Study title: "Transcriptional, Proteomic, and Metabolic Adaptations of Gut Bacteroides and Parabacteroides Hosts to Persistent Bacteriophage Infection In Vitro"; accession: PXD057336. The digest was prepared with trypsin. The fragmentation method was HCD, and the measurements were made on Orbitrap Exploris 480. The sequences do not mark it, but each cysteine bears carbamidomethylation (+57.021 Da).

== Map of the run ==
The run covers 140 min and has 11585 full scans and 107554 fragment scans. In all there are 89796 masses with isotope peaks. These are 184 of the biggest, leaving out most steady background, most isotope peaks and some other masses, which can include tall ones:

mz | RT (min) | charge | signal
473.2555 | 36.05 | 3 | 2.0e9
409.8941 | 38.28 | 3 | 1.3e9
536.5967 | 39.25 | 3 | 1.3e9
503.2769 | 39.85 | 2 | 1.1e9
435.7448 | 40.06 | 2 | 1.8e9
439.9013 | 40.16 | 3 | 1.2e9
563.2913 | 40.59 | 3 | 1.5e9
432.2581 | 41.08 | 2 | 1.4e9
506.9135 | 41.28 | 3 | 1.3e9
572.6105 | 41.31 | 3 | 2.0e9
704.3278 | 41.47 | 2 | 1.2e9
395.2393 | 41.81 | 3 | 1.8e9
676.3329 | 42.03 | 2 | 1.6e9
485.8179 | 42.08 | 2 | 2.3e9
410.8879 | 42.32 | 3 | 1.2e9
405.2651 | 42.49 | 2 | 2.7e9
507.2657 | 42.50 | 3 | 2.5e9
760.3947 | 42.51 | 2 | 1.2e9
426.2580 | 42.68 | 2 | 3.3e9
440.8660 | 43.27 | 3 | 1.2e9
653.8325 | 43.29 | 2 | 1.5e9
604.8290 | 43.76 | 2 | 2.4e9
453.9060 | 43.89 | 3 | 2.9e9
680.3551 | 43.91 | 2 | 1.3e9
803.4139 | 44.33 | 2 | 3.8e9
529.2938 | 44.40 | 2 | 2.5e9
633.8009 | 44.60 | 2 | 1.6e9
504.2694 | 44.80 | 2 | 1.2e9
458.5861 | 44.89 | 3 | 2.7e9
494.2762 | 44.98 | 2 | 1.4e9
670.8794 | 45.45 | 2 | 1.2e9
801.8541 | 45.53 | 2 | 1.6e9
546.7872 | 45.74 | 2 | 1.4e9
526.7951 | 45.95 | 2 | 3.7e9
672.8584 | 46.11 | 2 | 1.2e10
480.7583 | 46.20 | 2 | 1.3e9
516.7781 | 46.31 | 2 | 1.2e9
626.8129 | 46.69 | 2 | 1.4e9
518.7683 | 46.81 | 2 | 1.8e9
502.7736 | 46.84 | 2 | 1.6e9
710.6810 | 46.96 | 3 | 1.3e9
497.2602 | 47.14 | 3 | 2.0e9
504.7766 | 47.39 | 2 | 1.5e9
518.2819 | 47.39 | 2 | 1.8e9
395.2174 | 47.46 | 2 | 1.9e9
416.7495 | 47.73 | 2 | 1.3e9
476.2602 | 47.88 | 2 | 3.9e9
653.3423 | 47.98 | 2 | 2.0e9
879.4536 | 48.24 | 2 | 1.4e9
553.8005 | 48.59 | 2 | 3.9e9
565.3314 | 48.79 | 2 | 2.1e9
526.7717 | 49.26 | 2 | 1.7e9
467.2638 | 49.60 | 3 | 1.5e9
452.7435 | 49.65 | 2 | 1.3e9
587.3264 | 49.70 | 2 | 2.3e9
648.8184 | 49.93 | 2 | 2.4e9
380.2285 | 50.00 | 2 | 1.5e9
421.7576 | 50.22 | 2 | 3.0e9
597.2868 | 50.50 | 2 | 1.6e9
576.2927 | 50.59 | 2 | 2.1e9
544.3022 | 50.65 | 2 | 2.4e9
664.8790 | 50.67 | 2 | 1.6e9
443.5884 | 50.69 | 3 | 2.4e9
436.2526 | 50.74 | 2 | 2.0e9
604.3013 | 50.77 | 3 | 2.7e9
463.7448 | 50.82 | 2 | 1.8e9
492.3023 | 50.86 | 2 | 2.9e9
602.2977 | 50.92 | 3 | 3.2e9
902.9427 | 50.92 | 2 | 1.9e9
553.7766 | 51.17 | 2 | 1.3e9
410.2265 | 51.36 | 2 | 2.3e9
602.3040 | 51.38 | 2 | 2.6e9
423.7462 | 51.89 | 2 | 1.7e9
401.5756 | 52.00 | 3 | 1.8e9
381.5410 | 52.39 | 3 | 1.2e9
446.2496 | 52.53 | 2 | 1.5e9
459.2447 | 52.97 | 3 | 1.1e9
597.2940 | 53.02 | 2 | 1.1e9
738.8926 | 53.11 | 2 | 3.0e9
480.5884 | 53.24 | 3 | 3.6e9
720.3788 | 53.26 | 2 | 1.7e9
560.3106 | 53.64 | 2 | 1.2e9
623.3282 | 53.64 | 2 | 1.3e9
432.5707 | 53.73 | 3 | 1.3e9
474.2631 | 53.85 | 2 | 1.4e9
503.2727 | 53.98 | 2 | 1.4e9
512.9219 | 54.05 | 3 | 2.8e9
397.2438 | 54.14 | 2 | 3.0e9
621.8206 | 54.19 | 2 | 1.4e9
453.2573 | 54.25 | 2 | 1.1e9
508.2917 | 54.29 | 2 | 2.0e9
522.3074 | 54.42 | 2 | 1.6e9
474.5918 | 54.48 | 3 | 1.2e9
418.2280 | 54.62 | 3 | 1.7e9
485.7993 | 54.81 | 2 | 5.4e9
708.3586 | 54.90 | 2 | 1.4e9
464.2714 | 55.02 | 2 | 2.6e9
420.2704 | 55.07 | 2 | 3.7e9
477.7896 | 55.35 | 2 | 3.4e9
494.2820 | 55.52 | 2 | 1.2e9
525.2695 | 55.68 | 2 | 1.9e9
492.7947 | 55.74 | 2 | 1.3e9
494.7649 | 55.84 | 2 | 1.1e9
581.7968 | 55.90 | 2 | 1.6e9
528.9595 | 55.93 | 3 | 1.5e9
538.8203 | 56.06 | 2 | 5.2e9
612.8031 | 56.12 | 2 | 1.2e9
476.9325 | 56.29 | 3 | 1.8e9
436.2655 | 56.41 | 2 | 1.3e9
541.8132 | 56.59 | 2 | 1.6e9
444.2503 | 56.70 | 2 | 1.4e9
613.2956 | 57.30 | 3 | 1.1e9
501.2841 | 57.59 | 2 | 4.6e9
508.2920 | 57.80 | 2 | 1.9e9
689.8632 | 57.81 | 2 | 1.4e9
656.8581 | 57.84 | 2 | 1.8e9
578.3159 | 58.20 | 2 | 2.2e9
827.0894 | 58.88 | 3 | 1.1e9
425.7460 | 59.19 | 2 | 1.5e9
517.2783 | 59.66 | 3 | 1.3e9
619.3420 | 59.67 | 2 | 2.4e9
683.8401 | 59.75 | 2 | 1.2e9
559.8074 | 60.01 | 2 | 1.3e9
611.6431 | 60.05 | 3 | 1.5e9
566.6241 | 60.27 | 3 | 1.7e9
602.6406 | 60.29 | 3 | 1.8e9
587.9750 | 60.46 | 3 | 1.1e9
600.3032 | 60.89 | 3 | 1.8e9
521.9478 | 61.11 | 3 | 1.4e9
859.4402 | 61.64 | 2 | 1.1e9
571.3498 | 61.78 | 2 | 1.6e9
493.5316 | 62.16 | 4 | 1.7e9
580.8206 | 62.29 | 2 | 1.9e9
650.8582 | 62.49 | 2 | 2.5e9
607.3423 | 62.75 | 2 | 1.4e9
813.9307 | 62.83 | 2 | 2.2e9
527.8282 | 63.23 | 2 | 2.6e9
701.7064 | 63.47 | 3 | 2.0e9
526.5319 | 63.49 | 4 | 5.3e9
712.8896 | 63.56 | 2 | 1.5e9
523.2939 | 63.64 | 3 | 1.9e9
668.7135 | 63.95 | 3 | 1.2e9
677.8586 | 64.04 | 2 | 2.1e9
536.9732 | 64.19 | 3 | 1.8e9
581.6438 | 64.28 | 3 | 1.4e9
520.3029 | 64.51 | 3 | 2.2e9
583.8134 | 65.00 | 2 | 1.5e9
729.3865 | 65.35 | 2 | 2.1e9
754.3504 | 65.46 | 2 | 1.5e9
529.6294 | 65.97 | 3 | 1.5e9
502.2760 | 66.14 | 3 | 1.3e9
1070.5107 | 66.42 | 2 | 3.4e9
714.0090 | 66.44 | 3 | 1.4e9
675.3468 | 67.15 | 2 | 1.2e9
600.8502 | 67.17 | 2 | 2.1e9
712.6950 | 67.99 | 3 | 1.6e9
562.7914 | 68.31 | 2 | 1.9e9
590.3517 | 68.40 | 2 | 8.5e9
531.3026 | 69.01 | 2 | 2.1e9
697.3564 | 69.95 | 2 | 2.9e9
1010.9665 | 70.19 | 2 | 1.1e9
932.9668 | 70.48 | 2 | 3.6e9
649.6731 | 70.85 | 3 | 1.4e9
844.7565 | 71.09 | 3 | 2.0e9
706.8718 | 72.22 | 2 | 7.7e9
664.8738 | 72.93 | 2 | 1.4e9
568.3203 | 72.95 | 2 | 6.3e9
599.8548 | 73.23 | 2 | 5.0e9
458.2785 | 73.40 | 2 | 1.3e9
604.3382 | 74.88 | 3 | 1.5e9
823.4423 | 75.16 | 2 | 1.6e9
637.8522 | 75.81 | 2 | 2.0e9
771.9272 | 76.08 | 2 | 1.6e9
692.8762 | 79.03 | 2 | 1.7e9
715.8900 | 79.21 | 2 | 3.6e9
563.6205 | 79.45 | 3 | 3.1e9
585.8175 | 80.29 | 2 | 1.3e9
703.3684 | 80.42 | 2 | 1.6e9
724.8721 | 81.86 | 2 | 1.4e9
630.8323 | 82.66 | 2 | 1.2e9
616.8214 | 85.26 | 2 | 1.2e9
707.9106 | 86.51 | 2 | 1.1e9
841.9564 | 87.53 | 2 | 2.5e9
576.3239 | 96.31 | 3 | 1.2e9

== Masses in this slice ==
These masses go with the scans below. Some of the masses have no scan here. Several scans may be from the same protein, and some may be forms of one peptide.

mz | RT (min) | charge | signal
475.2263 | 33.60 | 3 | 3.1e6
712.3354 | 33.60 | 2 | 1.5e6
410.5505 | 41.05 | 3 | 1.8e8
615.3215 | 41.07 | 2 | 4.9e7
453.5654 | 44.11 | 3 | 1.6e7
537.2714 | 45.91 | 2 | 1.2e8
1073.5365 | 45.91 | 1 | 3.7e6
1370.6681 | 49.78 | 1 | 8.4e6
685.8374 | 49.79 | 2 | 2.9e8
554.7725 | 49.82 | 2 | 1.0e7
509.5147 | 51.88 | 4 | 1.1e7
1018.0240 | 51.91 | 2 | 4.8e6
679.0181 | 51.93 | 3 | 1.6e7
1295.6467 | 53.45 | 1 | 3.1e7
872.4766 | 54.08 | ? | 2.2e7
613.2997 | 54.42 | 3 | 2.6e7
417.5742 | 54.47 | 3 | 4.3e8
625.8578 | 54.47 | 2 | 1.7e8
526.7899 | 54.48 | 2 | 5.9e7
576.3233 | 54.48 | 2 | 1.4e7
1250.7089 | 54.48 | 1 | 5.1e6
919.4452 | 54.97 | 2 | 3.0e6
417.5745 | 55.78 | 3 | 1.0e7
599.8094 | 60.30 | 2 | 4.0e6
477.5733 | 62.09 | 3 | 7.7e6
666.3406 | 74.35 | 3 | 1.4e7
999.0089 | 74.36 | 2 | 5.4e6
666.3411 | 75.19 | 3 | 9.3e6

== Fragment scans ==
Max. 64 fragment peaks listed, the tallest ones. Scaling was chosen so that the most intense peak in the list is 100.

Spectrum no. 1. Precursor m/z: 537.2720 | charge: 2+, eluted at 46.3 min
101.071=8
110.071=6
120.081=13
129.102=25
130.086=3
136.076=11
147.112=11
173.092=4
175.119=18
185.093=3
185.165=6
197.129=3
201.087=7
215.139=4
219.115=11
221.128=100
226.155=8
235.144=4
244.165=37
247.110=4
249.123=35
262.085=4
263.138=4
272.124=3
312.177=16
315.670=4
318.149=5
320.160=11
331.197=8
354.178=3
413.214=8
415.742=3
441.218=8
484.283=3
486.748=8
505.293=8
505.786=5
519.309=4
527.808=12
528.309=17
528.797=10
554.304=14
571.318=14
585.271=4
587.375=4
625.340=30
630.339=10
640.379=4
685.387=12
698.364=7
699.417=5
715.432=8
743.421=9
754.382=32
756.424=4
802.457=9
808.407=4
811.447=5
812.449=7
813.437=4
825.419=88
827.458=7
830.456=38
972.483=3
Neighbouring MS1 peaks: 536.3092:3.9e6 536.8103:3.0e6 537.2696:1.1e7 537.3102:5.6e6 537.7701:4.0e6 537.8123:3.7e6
Peptide matches:
* TFAEALEHR (confidence 99%)
Source protein: Nitroreductase family protein (EAJ06_21665, A0A4Q5H3E4, Bacteroides intestinalis)
Fragment ions:
- 175.119: y1
- 312.177: y2
- 441.218: y3
- 554.304: y4
- 625.340: y5
- 754.382: y6
- 825.419: y7
- 413.214: y7++
- 972.483: y8
- 486.748: y8++
- 249.123: b2
- 320.160: b3
- 221.128: a2
- 173.092: internal-AE-CO
- 201.087: internal-AE
- 272.124: internal-AEA
- 110.071: Imm-H
- 120.081: Imm-F
Apparently also in the isolation window: RMTIQLSPK, charge 2, m/z 537.31; its peaks: y1 147.112, y2 244.165, y3 331.197, b5 630.339, b6 743.421, b7 830.456

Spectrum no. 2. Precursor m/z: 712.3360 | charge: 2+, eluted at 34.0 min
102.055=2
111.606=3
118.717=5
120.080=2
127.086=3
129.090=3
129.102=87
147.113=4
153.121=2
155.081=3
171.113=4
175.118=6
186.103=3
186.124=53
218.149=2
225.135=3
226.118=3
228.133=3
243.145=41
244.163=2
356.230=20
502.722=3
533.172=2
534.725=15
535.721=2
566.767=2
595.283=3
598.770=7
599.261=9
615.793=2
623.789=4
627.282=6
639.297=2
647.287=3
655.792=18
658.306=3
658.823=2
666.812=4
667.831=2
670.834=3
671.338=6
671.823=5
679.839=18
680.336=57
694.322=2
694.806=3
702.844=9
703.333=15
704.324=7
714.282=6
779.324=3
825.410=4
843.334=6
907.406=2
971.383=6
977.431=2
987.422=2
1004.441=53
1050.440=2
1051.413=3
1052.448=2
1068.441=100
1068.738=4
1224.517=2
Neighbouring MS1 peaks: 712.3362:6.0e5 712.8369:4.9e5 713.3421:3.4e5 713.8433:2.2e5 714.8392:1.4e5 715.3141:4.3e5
Peptide matches:
* IGGKPQEDNM[Oxidation]YR (confidence 99%)
Source protein: Endonuclease/Exonuclease/phosphatase family protein (BILFYP9_01170, A0A6N2SQL7, Bacteroides intestinalis)
Fragment ions:
- 175.118: y1
- 599.261: y4
- 714.282: y5
- 843.334: y6
- 971.383: y7
- 1068.441: y8
- 534.725: y8++
- 598.770: y9++
- 627.282: y10++
- 655.792: y11++
- 171.113: b2
- 228.133: b3
- 356.230: b4
- 825.410: b8
- 1004.441: y8-CH4SO
- 1050.440: y8-H2O
- 1051.413: y8-NH3
- 502.722: y8-CH4SO++
- 595.283: y10-CH4SO++
- 623.789: y11-CH4SO++
- 647.287: y11-NH3++
- 680.336: p-CH4SO++
- 703.333: p-H2O++
- 243.145: internal-GGK
- 102.055: Imm-E

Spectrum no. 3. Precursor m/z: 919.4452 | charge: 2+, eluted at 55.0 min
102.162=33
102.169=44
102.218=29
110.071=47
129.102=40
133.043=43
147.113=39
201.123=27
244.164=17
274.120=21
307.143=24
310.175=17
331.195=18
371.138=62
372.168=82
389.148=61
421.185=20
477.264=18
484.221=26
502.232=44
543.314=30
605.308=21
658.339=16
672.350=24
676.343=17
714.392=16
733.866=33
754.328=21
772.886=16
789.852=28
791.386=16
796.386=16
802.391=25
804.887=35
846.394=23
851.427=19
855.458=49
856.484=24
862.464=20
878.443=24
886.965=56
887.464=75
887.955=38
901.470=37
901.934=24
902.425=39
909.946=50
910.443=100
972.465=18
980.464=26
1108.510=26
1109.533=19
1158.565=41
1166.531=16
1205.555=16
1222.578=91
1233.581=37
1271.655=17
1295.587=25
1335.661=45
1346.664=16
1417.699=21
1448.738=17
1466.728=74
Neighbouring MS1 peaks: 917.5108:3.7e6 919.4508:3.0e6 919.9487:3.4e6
Peptide matches:
* YAHPFHINADEPDALK (confidence 95%)
Source protein: Endonuclease/Exonuclease/phosphatase family protein (BILFYP9_01170, A0A6N2SQL7, Bacteroides intestinalis)
Fragment ions:
- 147.113: y1
- 543.314: y5
- 672.350: y6
- 972.465: y9
- 1466.728: y13
- 733.866: y13++
- 802.391: y14++
- 372.168: b3
- 980.464: b8
- 1166.531: b10
- 1295.587: b11
- 754.328: b13++
- 789.852: b14++
- 846.394: b15++
- 129.102: y1-H2O
- 676.343: y12-H2O++
- 1448.738: y13-H2O
- 910.443: p-H2O++
- 110.071: Imm-H
Apparently also in the isolation window: EVCLLNQENIM[Oxidation]DSKK, charge 2, m/z 918.94; its peaks: b3 389.148, y4 477.264, b4 502.232, y7 851.427, y10 1222.578, y11 1335.661

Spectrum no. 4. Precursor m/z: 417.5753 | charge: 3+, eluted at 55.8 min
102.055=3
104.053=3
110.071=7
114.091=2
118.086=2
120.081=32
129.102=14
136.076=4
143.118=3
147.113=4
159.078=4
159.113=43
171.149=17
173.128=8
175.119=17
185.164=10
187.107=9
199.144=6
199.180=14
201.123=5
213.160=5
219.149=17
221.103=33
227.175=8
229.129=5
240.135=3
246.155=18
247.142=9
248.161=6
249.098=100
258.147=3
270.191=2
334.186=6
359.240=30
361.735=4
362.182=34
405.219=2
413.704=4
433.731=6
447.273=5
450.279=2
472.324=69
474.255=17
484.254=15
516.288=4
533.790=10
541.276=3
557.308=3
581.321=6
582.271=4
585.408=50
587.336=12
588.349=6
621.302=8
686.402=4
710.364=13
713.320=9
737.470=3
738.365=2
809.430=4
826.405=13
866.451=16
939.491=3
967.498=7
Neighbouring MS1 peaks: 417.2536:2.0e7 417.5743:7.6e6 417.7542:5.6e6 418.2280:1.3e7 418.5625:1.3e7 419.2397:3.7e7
Peptide matches:
* VVLLLGDEHQK (confidence 90%)
Source protein: Nitroreductase family protein (EAJ06_21665, A0A4Q5H3E4, Bacteroides intestinalis)
Fragment ions:
- 147.113: y1
- 541.276: y4
- 713.320: y6
- 826.405: y7
- 413.704: y7++
- 939.491: y8
- 199.144: b2
- 129.102: y1-H2O
- 258.147: y2-NH3
- 171.149: a2
- 102.055: Imm-E
- 110.071: Imm-H
Apparently also in the isolation window: SVVTGVEMFRK, charge 3, m/z 418.23; its peaks: b2 187.107, y3 450.279, y4 581.321, y5 710.364, y6 809.430, y7 866.451, y8 967.498

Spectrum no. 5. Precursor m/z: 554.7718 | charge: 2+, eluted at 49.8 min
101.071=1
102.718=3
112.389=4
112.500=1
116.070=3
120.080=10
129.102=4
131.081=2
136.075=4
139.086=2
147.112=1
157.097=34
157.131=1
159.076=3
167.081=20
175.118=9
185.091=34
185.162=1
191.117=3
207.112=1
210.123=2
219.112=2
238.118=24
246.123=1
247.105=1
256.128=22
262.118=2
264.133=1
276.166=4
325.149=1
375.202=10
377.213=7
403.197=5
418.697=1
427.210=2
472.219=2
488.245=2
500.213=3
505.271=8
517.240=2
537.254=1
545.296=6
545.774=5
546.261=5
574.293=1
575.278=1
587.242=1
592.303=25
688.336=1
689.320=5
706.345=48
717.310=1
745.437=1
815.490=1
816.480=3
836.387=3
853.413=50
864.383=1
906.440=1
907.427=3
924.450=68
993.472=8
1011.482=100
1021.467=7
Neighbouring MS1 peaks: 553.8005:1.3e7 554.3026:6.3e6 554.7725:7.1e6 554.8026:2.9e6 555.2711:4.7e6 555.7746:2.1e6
Peptide matches:
* PSAFNSQTTR (confidence 99%)
Source protein: Nitroreductase family protein (EAJ06_21665, A0A4Q5H3E4, Bacteroides intestinalis)
Fragment ions:
- 175.118: y1
- 276.166: y2
- 377.213: y3
- 505.271: y4
- 592.303: y5
- 706.345: y6
- 853.413: y7
- 427.210: y7++
- 924.450: y8
- 1011.482: y9
- 185.091: b2
- 256.128: b3
- 403.197: b4
- 517.240: b5
- 488.245: y4-NH3
- 574.293: y5-H2O
- 575.278: y5-NH3
- 688.336: y6-H2O
- 689.320: y6-NH3
- 836.387: y7-NH3
- 418.697: y7-NH3++
- 906.440: y8-H2O
- 907.427: y8-NH3
- 993.472: y9-H2O
- 167.081: b2-H2O
- 238.118: b3-H2O
- 500.213: b5-NH3
- 587.242: b6-NH3
- 157.097: a2
- 375.202: a4
- 546.261: p-NH3++
- 131.081: internal-SA-CO
- 159.076: internal-SA
- 191.117: internal-AF-CO
- 219.112: internal-AF
- 262.118: internal-FN
- 101.071: Imm-Q
- 120.080: Imm-F

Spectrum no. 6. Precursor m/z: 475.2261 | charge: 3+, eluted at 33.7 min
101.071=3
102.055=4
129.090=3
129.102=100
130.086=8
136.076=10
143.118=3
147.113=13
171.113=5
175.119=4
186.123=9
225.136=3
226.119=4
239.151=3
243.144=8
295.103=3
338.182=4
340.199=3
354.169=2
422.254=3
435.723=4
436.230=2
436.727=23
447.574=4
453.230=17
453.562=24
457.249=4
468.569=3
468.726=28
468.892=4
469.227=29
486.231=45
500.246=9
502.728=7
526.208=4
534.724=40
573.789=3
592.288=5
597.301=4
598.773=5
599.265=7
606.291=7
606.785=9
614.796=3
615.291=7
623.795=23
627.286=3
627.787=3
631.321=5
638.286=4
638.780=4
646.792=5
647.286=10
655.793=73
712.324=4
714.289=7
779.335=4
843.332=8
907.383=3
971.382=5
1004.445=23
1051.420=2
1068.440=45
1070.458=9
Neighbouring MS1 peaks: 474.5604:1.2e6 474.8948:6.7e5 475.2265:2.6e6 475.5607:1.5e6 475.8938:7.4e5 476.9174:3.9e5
The same neutral mass as scan 2, in a different charge state and at about the same time. Shared peaks include that scan's y5, y6, y7, y8, y8++, y9++, y10++ and y11++.
Peptide matches:
* IGGKPQEDNM[Oxidation]YR (confidence 99%)
Source protein: Endonuclease/Exonuclease/phosphatase family protein (BILFYP9_01170, A0A6N2SQL7, Bacteroides intestinalis)
Fragment ions:
- 175.119: y1
- 338.182: y2
- 599.265: y4
- 714.289: y5
- 843.332: y6
- 971.382: y7
- 1068.440: y8
- 534.724: y8++
- 598.773: y9++
- 627.286: y10++
- 655.793: y11++
- 171.113: b2
- 779.335: y6-CH4SO
- 1004.445: y8-CH4SO
- 1051.420: y8-NH3
- 502.728: y8-CH4SO++
- 526.208: y8-NH3++
- 623.795: y11-CH4SO++
- 646.792: y11-H2O++
- 647.286: y11-NH3++
- 143.118: a2
- 469.227: p-H2O+++
- 243.144: internal-GGK
- 340.199: internal-GGKP
- 101.071: Imm-Q
- 102.055: Imm-E
- 136.076: Imm-Y
- 627.787: y10++ isotope

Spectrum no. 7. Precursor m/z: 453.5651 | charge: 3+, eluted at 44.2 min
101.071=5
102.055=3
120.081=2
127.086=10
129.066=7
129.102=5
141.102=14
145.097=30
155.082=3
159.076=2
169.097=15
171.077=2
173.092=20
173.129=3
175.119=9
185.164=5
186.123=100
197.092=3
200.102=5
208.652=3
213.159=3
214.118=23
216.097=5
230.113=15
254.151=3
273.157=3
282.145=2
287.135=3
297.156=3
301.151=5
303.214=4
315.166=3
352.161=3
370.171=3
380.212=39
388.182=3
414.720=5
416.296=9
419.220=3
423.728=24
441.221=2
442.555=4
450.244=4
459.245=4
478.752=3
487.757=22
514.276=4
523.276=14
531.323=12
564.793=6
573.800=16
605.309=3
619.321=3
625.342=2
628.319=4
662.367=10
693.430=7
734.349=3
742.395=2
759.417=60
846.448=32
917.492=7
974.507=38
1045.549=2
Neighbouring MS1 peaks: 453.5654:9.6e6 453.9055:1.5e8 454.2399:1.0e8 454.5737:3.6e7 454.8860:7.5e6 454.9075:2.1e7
Compared with scan 1, the neutral mass is about 285.14 Da heavier. Recurring here: scan 1's y1, y3 and y5. Shifted by that mass: that scan's b3 to 605.309 (b5 here).
Peptide matches:
* ERTFAEALEHR (confidence 90%)
Source protein: Nitroreductase family protein (EAJ06_21665, A0A4Q5H3E4, Bacteroides intestinalis)
Fragment ions:
- 175.119: y1
- 441.221: y3
- 625.342: y5
- 605.309: b5
- 734.349: b6
- 370.171: b3-NH3
- 102.055: a1
- 120.081: Imm-F
Apparently also in the isolation window: NVTAGASPMDIKR, charge 3, m/z 453.91; its peaks: b2 214.118, y2 303.214, b3 315.166, y3 416.296, y4 531.323, y5 662.367, y6 759.417, y7 846.448, y8 917.492, y9 974.507, y10 1045.549

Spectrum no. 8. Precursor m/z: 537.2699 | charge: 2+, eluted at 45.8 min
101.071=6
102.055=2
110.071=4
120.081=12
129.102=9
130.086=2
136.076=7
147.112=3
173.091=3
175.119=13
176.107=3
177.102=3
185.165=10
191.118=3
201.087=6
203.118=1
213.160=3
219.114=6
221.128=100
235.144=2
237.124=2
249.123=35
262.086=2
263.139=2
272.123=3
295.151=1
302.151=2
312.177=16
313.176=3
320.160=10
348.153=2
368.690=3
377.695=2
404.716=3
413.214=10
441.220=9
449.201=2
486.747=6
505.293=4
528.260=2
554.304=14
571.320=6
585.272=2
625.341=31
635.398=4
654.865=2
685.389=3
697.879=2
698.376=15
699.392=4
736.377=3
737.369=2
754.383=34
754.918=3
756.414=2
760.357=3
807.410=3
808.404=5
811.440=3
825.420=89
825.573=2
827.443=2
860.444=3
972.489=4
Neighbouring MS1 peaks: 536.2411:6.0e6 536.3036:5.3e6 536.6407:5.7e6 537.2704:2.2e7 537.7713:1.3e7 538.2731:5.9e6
Same precursor as scan 1 and at about the same time. Recurring here: scan 1's y3, y4, y5, y6, y7, y7++, y8 and y8++.
Peptide matches:
* TFAEALEHR (confidence 99%)
Source protein: Nitroreductase family protein (EAJ06_21665, A0A4Q5H3E4, Bacteroides intestinalis)
Fragment ions:
- 175.119: y1
- 312.177: y2
- 441.220: y3
- 554.304: y4
- 625.341: y5
- 313.176: y5++
- 754.383: y6
- 377.695: y6++
- 825.420: y7
- 413.214: y7++
- 972.489: y8
- 486.747: y8++
- 249.123: b2
- 320.160: b3
- 449.201: b4
- 295.151: y2-NH3
- 736.377: y6-H2O
- 368.690: y6-H2O++
- 807.410: y7-H2O
- 302.151: b3-H2O
- 221.128: a2
- 173.091: internal-AE-CO
- 191.118: internal-FA-CO
- 201.087: internal-AE
- 219.114: internal-FA
- 272.123: internal-AEA
- 348.153: internal-FAE
- 102.055: Imm-E
- 110.071: Imm-H
- 120.081: Imm-F

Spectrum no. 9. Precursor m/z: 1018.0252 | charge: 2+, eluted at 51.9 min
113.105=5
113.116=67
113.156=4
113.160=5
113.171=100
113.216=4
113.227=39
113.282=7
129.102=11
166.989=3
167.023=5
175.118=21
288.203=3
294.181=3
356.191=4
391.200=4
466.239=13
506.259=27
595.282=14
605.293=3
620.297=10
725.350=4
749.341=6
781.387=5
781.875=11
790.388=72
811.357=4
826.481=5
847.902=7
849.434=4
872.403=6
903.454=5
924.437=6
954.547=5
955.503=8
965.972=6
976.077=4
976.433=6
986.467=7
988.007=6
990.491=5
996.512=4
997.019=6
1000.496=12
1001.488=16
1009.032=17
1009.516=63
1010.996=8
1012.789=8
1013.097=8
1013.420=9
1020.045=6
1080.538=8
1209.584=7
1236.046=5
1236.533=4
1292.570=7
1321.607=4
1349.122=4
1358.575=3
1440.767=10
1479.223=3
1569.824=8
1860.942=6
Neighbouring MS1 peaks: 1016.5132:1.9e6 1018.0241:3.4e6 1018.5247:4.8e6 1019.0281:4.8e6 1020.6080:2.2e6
Peptide matches:
* IVKDQLEERLSEEQYR (confidence 99%)
Source protein: Nitroreductase family protein (EAJ06_21665, A0A4Q5H3E4, Bacteroides intestinalis)
Fragment ions:
- 175.118: y1
- 466.239: y3
- 595.282: y4
- 811.357: y6
- 924.437: y7
- 1080.538: y8
- 1209.584: y9
- 605.293: y9++
- 790.388: y12++
- 847.902: y13++
- 955.503: b8
- 1440.767: b12
- 1569.824: b13
- 849.434: b14++
- 1860.942: b15
- 1321.607: y10-NH3
- 781.387: y12-H2O++
- 781.875: y12-NH3++
- 1009.032: p-H2O++
- 1009.516: p-NH3++

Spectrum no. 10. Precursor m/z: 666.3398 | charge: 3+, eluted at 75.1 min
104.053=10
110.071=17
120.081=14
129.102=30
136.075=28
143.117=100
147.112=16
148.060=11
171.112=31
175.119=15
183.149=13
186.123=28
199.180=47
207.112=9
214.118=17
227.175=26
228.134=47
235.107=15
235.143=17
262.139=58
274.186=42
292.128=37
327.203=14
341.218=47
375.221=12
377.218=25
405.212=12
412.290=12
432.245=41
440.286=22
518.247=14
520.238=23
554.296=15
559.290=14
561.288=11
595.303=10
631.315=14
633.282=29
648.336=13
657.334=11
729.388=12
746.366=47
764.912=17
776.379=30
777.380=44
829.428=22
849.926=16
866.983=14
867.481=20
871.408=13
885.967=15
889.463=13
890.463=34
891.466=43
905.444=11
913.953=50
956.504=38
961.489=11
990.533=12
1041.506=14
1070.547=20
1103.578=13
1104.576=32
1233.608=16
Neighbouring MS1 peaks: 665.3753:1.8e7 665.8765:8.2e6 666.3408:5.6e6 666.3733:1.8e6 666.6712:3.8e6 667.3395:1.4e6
Peptide matches:
* GLGASLQHYNPLIDEDVR (confidence 99%)
Source protein: Nitroreductase family protein (EAJ06_21665, A0A4Q5H3E4, Bacteroides intestinalis)
Fragment ions:
- 175.119: y1
- 274.186: y2
- 633.282: y5
- 746.366: y6
- 956.504: y8
- 1070.547: y9
- 1233.608: y10
- 849.926: y14++
- 913.953: y16++
- 171.112: b2
- 228.134: b3
- 1041.506: b10
- 905.444: y16-NH3++
- 961.489: y17-H2O++
- 143.117: a2
- 110.071: Imm-H
- 136.075: Imm-Y
Apparently also in the isolation window: IINVLGSDGKLAE, charge 2, m/z 664.87; its peaks: y1 148.060, b2 227.175, b3 341.218, b4 440.286, y8 776.379, y9 889.463

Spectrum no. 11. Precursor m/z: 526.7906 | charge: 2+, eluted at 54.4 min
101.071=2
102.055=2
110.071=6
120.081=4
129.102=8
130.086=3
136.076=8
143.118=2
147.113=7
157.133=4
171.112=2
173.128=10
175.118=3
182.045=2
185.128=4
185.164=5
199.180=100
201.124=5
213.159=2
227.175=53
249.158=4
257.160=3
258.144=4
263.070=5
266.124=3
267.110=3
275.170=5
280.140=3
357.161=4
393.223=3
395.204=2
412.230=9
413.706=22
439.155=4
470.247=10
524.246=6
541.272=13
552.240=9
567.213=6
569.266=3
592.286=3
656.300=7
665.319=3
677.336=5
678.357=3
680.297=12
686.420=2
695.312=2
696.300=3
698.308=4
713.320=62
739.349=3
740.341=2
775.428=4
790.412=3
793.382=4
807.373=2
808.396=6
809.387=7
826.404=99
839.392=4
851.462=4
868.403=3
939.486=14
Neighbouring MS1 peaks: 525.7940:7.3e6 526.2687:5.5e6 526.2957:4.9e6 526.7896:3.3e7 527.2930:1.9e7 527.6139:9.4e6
Relative to scan 4, this peptide measures about 198.14 Da lighter. Shared peaks include that scan's y1, y4, y6, y7, y7++ and y8.
Peptide matches:
* LLLGDEHQK (confidence 99%)
Source protein: Nitroreductase family protein (EAJ06_21665, A0A4Q5H3E4, Bacteroides intestinalis)
Fragment ions:
- 147.113: y1
- 275.170: y2
- 412.230: y3
- 541.272: y4
- 656.300: y5
- 713.320: y6
- 357.161: y6++
- 826.404: y7
- 413.706: y7++
- 939.486: y8
- 470.247: y8++
- 227.175: b2
- 129.102: y1-H2O
- 130.086: y1-NH3
- 257.160: y2-H2O
- 258.144: y2-NH3
- 395.204: y3-NH3
- 524.246: y4-NH3
- 695.312: y6-H2O
- 696.300: y6-NH3
- 808.396: y7-H2O
- 199.180: a2
- 143.118: internal-LG-CO
- 171.112: internal-LG
- 266.124: internal-HQ
- 267.110: internal-EH
- 439.155: internal-GDEH
- 101.071: Imm-Q
- 102.055: Imm-E
- 110.071: Imm-H

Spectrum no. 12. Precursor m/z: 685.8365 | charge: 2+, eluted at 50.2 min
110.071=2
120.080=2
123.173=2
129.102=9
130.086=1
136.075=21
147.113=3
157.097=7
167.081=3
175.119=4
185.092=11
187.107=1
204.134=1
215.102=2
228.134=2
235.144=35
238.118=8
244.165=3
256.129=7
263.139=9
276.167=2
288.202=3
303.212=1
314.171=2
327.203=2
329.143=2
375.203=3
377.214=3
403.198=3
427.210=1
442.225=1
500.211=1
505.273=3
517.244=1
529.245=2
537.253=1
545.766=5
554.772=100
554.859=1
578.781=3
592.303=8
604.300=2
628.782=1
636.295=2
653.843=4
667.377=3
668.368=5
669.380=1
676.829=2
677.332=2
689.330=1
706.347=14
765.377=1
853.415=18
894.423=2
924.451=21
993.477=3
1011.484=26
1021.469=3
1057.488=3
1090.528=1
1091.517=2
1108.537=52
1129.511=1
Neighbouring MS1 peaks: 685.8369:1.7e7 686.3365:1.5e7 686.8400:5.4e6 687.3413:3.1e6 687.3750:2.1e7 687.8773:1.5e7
Relative to scan 5, the neutral mass is about 262.13 Da heavier. The two peak together, so the shorter may have broken off the longer in the ion source. Shared peaks include that scan's y3, y4, y5, y6, y7, y7++, y8 and y9.
Peptide matches:
* YVPSAFNSQTTR (confidence 99%)
Source protein: Nitroreductase family protein (EAJ06_21665, A0A4Q5H3E4, Bacteroides intestinalis)
Fragment ions:
- 175.119: y1
- 276.167: y2
- 377.214: y3
- 505.273: y4
- 592.303: y5
- 706.347: y6
- 853.415: y7
- 427.210: y7++
- 924.451: y8
- 1011.484: y9
- 1108.537: y10
- 554.772: y10++
- 604.300: y11++
- 263.139: b2
- 993.477: y9-H2O
- 1090.528: y10-H2O
- 1091.517: y10-NH3
- 545.766: y10-H2O++
- 235.144: a2
- 676.829: p-H2O++
- 157.097: internal-PS-CO
- 167.081: internal-PS-H2O
- 185.092: internal-PS
- 238.118: internal-PSA-H2O
- 256.129: internal-PSA
- 403.198: internal-PSAF
- 517.244: internal-PSAFN
- 120.080: Imm-F
- 136.075: Imm-Y
- 677.332: p-H2O++ isotope

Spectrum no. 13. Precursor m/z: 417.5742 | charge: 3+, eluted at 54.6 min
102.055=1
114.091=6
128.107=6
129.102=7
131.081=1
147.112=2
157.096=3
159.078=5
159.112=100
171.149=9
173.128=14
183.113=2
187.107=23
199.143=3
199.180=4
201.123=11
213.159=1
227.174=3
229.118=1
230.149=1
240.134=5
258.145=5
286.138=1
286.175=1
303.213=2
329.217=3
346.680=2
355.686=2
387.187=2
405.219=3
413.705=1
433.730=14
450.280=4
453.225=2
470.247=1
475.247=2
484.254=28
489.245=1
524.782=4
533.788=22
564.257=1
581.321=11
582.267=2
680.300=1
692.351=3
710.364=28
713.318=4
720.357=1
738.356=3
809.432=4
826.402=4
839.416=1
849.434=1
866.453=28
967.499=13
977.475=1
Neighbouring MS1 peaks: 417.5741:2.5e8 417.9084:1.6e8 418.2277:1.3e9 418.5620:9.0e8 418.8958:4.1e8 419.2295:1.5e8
The same precursor as scan 4. The peaks in common include that scan's b2, y1, y6, y7 and y7++.
Peptide matches:
* VVLLLGDEHQK (confidence 90%)
Source protein: Nitroreductase family protein (EAJ06_21665, A0A4Q5H3E4, Bacteroides intestinalis)
Fragment ions:
- 147.112: y1
- 713.318: y6
- 826.402: y7
- 413.705: y7++
- 470.247: y8++
- 199.143: b2
- 129.102: y1-H2O
- 258.145: y2-NH3
- 171.149: a2
- 102.055: Imm-E
Apparently also in the isolation window: SVVTGVEMFRK, charge 3, m/z 418.23; its peaks: b2 187.107, b3 286.175, y2 303.213, y3 450.280, y4 581.321, y5 710.364, y6 809.432, y7 866.453, y8 967.499

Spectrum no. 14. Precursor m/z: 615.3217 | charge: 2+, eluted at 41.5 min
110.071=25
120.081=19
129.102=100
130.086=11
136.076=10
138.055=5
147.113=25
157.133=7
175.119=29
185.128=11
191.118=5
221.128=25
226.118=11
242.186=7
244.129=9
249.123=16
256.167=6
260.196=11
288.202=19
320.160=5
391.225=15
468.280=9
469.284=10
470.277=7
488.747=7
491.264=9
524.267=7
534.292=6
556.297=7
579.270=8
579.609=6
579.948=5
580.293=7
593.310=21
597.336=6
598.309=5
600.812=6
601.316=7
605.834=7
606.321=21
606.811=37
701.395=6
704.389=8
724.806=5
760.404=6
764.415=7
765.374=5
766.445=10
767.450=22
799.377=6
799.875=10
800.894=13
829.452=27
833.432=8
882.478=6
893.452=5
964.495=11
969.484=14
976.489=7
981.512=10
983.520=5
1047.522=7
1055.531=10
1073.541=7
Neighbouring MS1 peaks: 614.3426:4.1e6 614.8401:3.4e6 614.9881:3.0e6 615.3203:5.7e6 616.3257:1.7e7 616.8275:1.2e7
Relative to scan 1, the neutral mass is about 156.10 Da heavier. The peaks in common include that scan's b2, b3 and y1. Shifted by that mass, divided by the ion's charge: that scan's y2 to 468.280 (y3 here), y7++ to 491.264 (y8++ here).
Peptide matches:
* TFAEALEHRR (confidence 99%)
Source protein: Nitroreductase family protein (EAJ06_21665, A0A4Q5H3E4, Bacteroides intestinalis)
Fragment ions:
- 175.119: y1
- 468.280: y3
- 391.225: y6++
- 491.264: y8++
- 249.123: b2
- 320.160: b3
- 1055.531: b9
- 580.293: y4-NH3
- 764.415: y6-NH3
- 893.452: y7-NH3
- 964.495: y8-NH3
- 221.128: a2
- 606.321: p-H2O++
- 606.811: p-NH3++
- 110.071: Imm-H
- 120.081: Imm-F

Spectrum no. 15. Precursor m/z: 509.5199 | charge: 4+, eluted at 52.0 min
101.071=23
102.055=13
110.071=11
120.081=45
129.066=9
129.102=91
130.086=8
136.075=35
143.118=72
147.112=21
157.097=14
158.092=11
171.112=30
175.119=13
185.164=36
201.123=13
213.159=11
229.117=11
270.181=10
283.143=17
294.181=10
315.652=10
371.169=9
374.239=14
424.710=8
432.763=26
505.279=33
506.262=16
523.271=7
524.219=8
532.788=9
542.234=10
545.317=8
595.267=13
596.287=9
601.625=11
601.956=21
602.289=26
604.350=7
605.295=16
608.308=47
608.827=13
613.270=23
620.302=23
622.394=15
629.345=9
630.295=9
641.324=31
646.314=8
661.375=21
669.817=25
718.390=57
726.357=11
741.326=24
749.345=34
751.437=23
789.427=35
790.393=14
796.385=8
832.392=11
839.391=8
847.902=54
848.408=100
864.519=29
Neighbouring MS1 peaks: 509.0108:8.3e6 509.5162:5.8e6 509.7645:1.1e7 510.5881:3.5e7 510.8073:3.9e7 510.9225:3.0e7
Same neutral mass as scan 9, in a different charge state and at about the same time. Shared peaks include that scan's y1, y9++, y12++ and y13++.
Peptide matches:
* IVKDQLEERLSEEQYR (confidence 90%)
Source protein: Nitroreductase family protein (EAJ06_21665, A0A4Q5H3E4, Bacteroides intestinalis)
Fragment ions:
- 175.119: y1
- 605.295: y9++
- 669.817: y10++
- 726.357: y11++
- 790.393: y12++
- 847.902: y13++
- 608.308: y14+++
- 641.324: y15+++
- 213.159: b2
- 158.092: y1-NH3
- 596.287: y9-H2O++
- 839.391: y13-NH3++
- 185.164: a2
- 101.071: Imm-Q
- 102.055: Imm-E
- 136.075: Imm-Y
- 848.408: y13++ isotope

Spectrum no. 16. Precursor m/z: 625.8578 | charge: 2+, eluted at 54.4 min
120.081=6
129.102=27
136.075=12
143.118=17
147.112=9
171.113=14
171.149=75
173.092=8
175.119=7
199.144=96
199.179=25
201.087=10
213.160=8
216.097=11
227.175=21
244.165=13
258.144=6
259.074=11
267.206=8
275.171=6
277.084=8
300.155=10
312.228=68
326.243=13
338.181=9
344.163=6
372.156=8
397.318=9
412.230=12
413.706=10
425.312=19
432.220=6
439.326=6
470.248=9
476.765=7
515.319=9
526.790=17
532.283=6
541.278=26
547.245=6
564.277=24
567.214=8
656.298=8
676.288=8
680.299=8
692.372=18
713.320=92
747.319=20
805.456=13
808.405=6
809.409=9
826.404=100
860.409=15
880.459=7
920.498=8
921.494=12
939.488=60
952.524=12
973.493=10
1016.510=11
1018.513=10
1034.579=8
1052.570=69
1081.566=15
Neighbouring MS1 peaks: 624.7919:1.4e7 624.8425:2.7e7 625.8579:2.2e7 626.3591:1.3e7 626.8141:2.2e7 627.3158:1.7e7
Same neutral mass as scan 13, at another charge and at about the same time. The peaks in common include that scan's b2, y1, y6, y7, y7++ and y8++.
Peptide matches:
* VVLLLGDEHQK (confidence 99%)
Source protein: Nitroreductase family protein (EAJ06_21665, A0A4Q5H3E4, Bacteroides intestinalis)
Fragment ions:
- 147.112: y1
- 275.171: y2
- 412.230: y3
- 656.298: y5
- 713.320: y6
- 826.404: y7
- 413.706: y7++
- 939.488: y8
- 470.248: y8++
- 1052.570: y9
- 526.790: y9++
- 199.144: b2
- 312.228: b3
- 425.312: b4
- 129.102: y1-H2O
- 258.144: y2-NH3
- 171.149: a2
- 397.318: a4
- 199.179: internal-LL-CO
- 213.160: internal-VL
- 227.175: internal-LL
- 326.243: internal-VLL
- 439.326: internal-VLLL
Apparently also in the isolation window: AVEFLKPEYR, charge 2, m/z 626.34; its peaks: b2 171.113, y1 175.119, b3 300.155, y2 338.181, y4 564.277, y5 692.372, y6 805.456, y7 952.524, y8 1081.566

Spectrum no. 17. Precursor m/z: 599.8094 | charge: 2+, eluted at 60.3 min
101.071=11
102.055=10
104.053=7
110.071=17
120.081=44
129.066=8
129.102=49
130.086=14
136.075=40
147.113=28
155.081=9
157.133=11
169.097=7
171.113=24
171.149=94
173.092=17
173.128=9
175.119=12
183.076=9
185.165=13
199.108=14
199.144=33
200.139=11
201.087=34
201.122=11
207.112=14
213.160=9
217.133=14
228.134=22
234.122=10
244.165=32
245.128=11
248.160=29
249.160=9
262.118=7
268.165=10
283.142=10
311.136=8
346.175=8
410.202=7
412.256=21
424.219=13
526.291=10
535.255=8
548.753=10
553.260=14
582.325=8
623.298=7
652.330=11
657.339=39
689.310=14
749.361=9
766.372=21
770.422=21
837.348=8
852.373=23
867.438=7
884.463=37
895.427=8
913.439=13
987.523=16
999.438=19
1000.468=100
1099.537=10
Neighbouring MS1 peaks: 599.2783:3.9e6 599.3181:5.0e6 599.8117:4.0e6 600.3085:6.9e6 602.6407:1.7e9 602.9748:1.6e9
Peptide matches:
* VVSFNVENYK (confidence 99%)
Source protein: Endonuclease/Exonuclease/phosphatase family protein (BILFYP9_01170, A0A6N2SQL7, Bacteroides intestinalis)
Fragment ions:
- 147.113: y1
- 424.219: y3
- 553.260: y4
- 652.330: y5
- 766.372: y6
- 913.439: y7
- 1000.468: y8
- 1099.537: y9
- 199.144: b2
- 129.102: y1-H2O
- 130.086: y1-NH3
- 535.255: y4-H2O
- 895.427: y7-H2O
- 268.165: b3-H2O
- 171.149: a2
- 102.055: Imm-E
- 120.081: Imm-F
- 136.075: Imm-Y
Apparently also in the isolation window: TPFYYYDTK, charge 2, m/z 599.27; its peaks: b2 199.108, y2 248.160, b3 346.175, y5 689.310, y6 852.373, y7 999.438

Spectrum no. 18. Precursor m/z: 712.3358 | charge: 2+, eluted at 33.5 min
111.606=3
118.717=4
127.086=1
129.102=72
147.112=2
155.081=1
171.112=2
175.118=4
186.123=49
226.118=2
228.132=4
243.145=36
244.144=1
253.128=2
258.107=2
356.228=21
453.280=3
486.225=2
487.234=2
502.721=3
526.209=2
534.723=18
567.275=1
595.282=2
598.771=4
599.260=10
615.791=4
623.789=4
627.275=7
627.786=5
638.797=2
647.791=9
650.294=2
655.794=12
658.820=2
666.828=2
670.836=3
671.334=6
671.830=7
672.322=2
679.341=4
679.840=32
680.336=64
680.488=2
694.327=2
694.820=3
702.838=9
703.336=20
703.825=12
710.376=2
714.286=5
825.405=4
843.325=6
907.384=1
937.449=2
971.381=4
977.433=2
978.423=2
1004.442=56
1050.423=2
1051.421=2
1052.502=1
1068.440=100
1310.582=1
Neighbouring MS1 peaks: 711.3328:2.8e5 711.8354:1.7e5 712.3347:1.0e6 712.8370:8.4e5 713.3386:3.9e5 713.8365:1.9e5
Same precursor as scan 2 and at about the same time. Recurring here: that scan's y5, y6, y7, y8, y8++, y9++, y10++ and y11++.
Peptide matches:
* IGGKPQEDNM[Oxidation]YR (confidence 99%)
Source protein: Endonuclease/Exonuclease/phosphatase family protein (BILFYP9_01170, A0A6N2SQL7, Bacteroides intestinalis)
Fragment ions:
- 175.118: y1
- 599.260: y4
- 714.286: y5
- 843.325: y6
- 971.381: y7
- 1068.440: y8
- 534.723: y8++
- 598.771: y9++
- 627.275: y10++
- 1310.582: y11
- 655.794: y11++
- 171.112: b2
- 228.132: b3
- 356.228: b4
- 453.280: b5
- 710.376: b7
- 825.405: b8
- 907.384: y7-CH4SO
- 1004.442: y8-CH4SO
- 1050.423: y8-H2O
- 1051.421: y8-NH3
- 502.721: y8-CH4SO++
- 526.209: y8-NH3++
- 595.282: y10-CH4SO++
- 623.789: y11-CH4SO++
- 680.336: p-CH4SO++
- 703.336: p-H2O++
- 703.825: p-NH3++
- 243.145: internal-GGK

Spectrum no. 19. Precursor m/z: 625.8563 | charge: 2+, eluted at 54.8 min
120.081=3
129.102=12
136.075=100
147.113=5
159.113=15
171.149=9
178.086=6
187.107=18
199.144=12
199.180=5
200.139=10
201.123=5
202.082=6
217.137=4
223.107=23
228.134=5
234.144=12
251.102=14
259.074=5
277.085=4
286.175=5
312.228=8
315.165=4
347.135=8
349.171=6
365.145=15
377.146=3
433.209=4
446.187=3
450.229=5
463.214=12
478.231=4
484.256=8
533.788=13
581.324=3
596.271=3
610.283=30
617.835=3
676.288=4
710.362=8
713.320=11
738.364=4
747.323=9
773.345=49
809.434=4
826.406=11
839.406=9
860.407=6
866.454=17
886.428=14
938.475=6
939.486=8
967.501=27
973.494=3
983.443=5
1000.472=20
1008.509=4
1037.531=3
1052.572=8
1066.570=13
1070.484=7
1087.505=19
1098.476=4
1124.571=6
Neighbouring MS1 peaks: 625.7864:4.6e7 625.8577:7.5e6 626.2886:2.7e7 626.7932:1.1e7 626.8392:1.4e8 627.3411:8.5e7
Same neutral mass as scan 13, at another charge and at about the same time. Recurring here: scan 13's b2, y1, y6 and y7.
Peptide matches:
* VVLLLGDEHQK (confidence 90%)
Source protein: Nitroreductase family protein (EAJ06_21665, A0A4Q5H3E4, Bacteroides intestinalis)
Fragment ions:
- 147.113: y1
- 713.320: y6
- 826.406: y7
- 939.486: y8
- 1052.572: y9
- 199.144: b2
- 312.228: b3
- 129.102: y1-H2O
- 171.149: a2
Apparently also in the isolation window: YSNLYFNDSK, charge 2, m/z 625.79; its peaks: y2 234.144, b2 251.102, y3 349.171, b3 365.145, y4 463.214, b4 478.231, y5 610.283, y6 773.345, y7 886.428, y8 1000.472, y9 1087.505

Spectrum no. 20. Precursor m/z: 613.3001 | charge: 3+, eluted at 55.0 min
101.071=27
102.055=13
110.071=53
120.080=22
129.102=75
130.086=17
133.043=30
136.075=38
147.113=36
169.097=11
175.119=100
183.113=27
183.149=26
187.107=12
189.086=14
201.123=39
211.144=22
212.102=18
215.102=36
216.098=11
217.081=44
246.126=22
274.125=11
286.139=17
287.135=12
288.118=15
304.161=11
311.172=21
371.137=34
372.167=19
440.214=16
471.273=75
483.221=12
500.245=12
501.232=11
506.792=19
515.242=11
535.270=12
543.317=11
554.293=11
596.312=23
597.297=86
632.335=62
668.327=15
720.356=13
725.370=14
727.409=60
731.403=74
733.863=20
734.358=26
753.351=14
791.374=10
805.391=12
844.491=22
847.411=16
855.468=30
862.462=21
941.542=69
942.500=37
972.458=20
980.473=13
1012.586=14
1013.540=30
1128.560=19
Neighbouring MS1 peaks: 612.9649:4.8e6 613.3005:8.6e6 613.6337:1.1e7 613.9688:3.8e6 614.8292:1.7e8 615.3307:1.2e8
Same neutral mass as scan 3, in a different charge state and at about the same time. Recurring here: that scan's b3, b8, y1, y5, y9 and y13++.
Peptide matches:
* YAHPFHINADEPDALK (confidence 90%)
Source protein: Endonuclease/Exonuclease/phosphatase family protein (BILFYP9_01170, A0A6N2SQL7, Bacteroides intestinalis)
Fragment ions:
- 147.113: y1
- 543.317: y5
- 972.458: y9
- 733.863: y13++
- 535.270: y14+++
- 372.167: b3
- 753.351: b6
- 980.473: b8
- 129.102: y1-H2O
- 130.086: y1-NH3
- 102.055: Imm-E
- 110.071: Imm-H
- 120.080: Imm-F
- 136.075: Imm-Y
- 734.358: y13++ isotope

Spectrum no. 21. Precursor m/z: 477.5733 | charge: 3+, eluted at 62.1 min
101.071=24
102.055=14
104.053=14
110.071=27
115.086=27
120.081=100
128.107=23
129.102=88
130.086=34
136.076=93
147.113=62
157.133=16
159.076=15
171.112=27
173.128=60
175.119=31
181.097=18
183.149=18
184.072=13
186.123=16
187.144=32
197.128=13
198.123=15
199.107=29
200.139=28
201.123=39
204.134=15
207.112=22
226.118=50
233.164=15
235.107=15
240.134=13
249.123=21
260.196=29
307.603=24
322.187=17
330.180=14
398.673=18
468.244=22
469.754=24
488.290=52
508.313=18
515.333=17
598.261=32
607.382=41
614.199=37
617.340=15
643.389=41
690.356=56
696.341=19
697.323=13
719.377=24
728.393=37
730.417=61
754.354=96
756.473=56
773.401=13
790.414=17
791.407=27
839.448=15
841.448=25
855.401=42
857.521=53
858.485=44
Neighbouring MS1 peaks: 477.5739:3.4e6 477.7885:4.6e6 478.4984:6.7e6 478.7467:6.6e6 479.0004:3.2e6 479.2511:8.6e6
Peptide matches:
* CSDHNPIVTFIK (confidence 99%)
Source protein: Endonuclease/Exonuclease/phosphatase family protein (BILFYP9_01170, A0A6N2SQL7, Bacteroides intestinalis)
Fragment ions:
- 147.113: y1
- 260.196: y2
- 204.134: y3++
- 508.313: y4
- 607.382: y5
- 614.199: b5
- 307.603: b5++
- 129.102: y1-H2O
- 130.086: y1-NH3
- 110.071: Imm-H
- 120.081: Imm-F
Apparently also in the isolation window: PTIQQLVR, charge 2, m/z 477.79; its peaks: y1 175.119, b2 199.107, y4 515.333, y5 643.389, y6 756.473, y7 857.521

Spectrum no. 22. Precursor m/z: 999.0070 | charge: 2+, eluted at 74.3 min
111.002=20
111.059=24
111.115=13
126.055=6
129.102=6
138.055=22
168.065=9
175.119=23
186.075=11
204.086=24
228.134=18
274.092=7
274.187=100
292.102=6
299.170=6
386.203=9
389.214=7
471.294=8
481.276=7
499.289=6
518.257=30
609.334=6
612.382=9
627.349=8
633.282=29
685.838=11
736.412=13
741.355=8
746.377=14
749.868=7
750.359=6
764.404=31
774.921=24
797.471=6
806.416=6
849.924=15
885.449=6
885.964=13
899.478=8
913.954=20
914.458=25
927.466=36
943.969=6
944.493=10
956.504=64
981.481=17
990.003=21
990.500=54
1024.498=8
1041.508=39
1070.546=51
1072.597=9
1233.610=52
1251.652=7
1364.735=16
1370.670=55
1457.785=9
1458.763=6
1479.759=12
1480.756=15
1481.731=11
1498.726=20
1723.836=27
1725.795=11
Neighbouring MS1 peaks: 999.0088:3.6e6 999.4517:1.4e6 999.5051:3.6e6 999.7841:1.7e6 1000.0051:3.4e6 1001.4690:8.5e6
Same neutral mass as scan 10, at another charge. The peaks in common include that scan's y1, y2, y5, y8, y9, y10, y14++ and y16++.
Peptide matches:
* GLGASLQHYNPLIDEDVR (confidence 99%)
Source protein: Nitroreductase family protein (EAJ06_21665, A0A4Q5H3E4, Bacteroides intestinalis)
Fragment ions:
- 175.119: y1
- 274.187: y2
- 389.214: y3
- 518.257: y4
- 633.282: y5
- 956.504: y8
- 1070.546: y9
- 1233.610: y10
- 1370.670: y11
- 685.838: y11++
- 1498.726: y12
- 749.868: y12++
- 806.416: y13++
- 849.924: y14++
- 885.449: y15++
- 913.954: y16++
- 228.134: b3
- 299.170: b4
- 386.203: b5
- 499.289: b6
- 627.349: b7
- 764.404: b8
- 927.466: b9
- 1041.508: b10
- 1251.652: b12
- 1364.735: b13
- 1479.759: b14
- 1723.836: b16
- 741.355: y12-NH3++
- 481.276: b6-H2O
- 609.334: b7-H2O
- 471.294: a6
- 736.412: a8
- 899.478: a9
- 990.003: p-H2O++
- 990.500: p-NH3++
- 914.458: y16++ isotope
- 1480.756: b14 isotope

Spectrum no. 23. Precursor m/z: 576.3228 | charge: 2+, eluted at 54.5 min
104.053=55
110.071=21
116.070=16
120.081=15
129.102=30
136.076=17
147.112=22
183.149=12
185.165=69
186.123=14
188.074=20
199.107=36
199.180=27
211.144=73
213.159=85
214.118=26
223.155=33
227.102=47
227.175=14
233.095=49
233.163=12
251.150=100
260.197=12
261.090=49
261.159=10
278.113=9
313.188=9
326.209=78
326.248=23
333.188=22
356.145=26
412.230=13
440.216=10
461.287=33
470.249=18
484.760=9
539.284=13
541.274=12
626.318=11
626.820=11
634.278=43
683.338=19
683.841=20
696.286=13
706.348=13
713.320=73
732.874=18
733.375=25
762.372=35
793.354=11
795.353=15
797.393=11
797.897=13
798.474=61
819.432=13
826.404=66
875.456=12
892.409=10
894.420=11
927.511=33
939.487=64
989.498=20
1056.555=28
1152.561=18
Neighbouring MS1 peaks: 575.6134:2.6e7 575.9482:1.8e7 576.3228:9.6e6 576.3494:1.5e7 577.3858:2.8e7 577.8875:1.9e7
Compared with scan 11, the neutral mass is about 99.06 Da heavier. The two peak together, so the shorter may have broken off the longer in the ion source. The peaks in common include that scan's y1, y3, y4, y6, y7, y8 and y8++.
Peptide matches:
* VLLLGDEHQK (confidence 99%)
Source protein: Nitroreductase family protein (EAJ06_21665, A0A4Q5H3E4, Bacteroides intestinalis)
Fragment ions:
- 147.112: y1
- 412.230: y3
- 541.274: y4
- 713.320: y6
- 826.404: y7
- 939.487: y8
- 470.249: y8++
- 213.159: b2
- 129.102: y1-H2O
- 185.165: a2
- 110.071: Imm-H

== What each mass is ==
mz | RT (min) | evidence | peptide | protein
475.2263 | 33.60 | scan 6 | IGGKPQEDNM[Oxidation]YR | Endonuclease/Exonuclease/phosphatase family protein (A0A6N2SQL7)
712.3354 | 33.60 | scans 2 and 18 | IGGKPQEDNM[Oxidation]YR | Endonuclease/Exonuclease/phosphatase family protein (A0A6N2SQL7)
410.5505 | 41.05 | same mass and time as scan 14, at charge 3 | TFAEALEHRR | Nitroreductase family protein (A0A4Q5H3E4)
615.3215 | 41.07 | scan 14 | TFAEALEHRR | Nitroreductase family protein (A0A4Q5H3E4)
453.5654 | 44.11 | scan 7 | ERTFAEALEHR | Nitroreductase family protein (A0A4Q5H3E4)
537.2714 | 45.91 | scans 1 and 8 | TFAEALEHR | Nitroreductase family protein (A0A4Q5H3E4)
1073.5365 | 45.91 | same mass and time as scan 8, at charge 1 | TFAEALEHR | Nitroreductase family protein (A0A4Q5H3E4)
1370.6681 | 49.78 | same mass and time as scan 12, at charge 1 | YVPSAFNSQTTR | Nitroreductase family protein (A0A4Q5H3E4)
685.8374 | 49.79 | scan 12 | YVPSAFNSQTTR | Nitroreductase family protein (A0A4Q5H3E4)
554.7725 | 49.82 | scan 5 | PSAFNSQTTR | Nitroreductase family protein (A0A4Q5H3E4)
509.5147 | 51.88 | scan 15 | IVKDQLEERLSEEQYR | Nitroreductase family protein (A0A4Q5H3E4)
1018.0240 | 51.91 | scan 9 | IVKDQLEERLSEEQYR | Nitroreductase family protein (A0A4Q5H3E4)
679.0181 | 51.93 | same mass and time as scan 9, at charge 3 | IVKDQLEERLSEEQYR | Nitroreductase family protein (A0A4Q5H3E4)
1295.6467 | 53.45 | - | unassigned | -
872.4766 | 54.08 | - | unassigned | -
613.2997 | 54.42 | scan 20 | YAHPFHINADEPDALK | Endonuclease/Exonuclease/phosphatase family protein (A0A6N2SQL7)
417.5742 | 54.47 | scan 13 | VVLLLGDEHQK | Nitroreductase family protein (A0A4Q5H3E4)
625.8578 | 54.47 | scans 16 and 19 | VVLLLGDEHQK | Nitroreductase family protein (A0A4Q5H3E4)
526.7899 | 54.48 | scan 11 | LLLGDEHQK | Nitroreductase family protein (A0A4Q5H3E4)
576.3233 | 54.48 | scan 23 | VLLLGDEHQK | Nitroreductase family protein (A0A4Q5H3E4)
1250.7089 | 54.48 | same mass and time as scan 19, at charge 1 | VVLLLGDEHQK | Nitroreductase family protein (A0A4Q5H3E4)
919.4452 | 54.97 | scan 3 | YAHPFHINADEPDALK | Endonuclease/Exonuclease/phosphatase family protein (A0A6N2SQL7)
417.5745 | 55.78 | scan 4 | VVLLLGDEHQK | Nitroreductase family protein (A0A4Q5H3E4)
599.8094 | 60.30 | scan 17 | VVSFNVENYK | Endonuclease/Exonuclease/phosphatase family protein (A0A6N2SQL7)
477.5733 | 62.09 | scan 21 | CSDHNPIVTFIK | Endonuclease/Exonuclease/phosphatase family protein (A0A6N2SQL7)
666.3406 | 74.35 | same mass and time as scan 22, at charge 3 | GLGASLQHYNPLIDEDVR | Nitroreductase family protein (A0A4Q5H3E4)
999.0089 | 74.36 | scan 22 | GLGASLQHYNPLIDEDVR | Nitroreductase family protein (A0A4Q5H3E4)
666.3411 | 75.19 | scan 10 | GLGASLQHYNPLIDEDVR | Nitroreductase family protein (A0A4Q5H3E4)

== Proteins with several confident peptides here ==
- Scans 1, 4, 5, 7, 8, 9, 10, 11, 12, 13, 14, 15, 16, 19, 22 and 23: 10 peptides of Nitroreductase family protein (EAJ06_21665, A0A4Q5H3E4, Bacteroides intestinalis). These scans cover residues 4-15, 41-63, 67-82 and 145-162 of its 202 residues.
- Scans 2, 3, 6, 17, 18, 20 and 21: 4 peptides of Endonuclease/Exonuclease/phosphatase family protein (BILFYP9_01170, A0A6N2SQL7, Bacteroides intestinalis). These scans cover residues 155-164 and 392-431 of its 528 residues.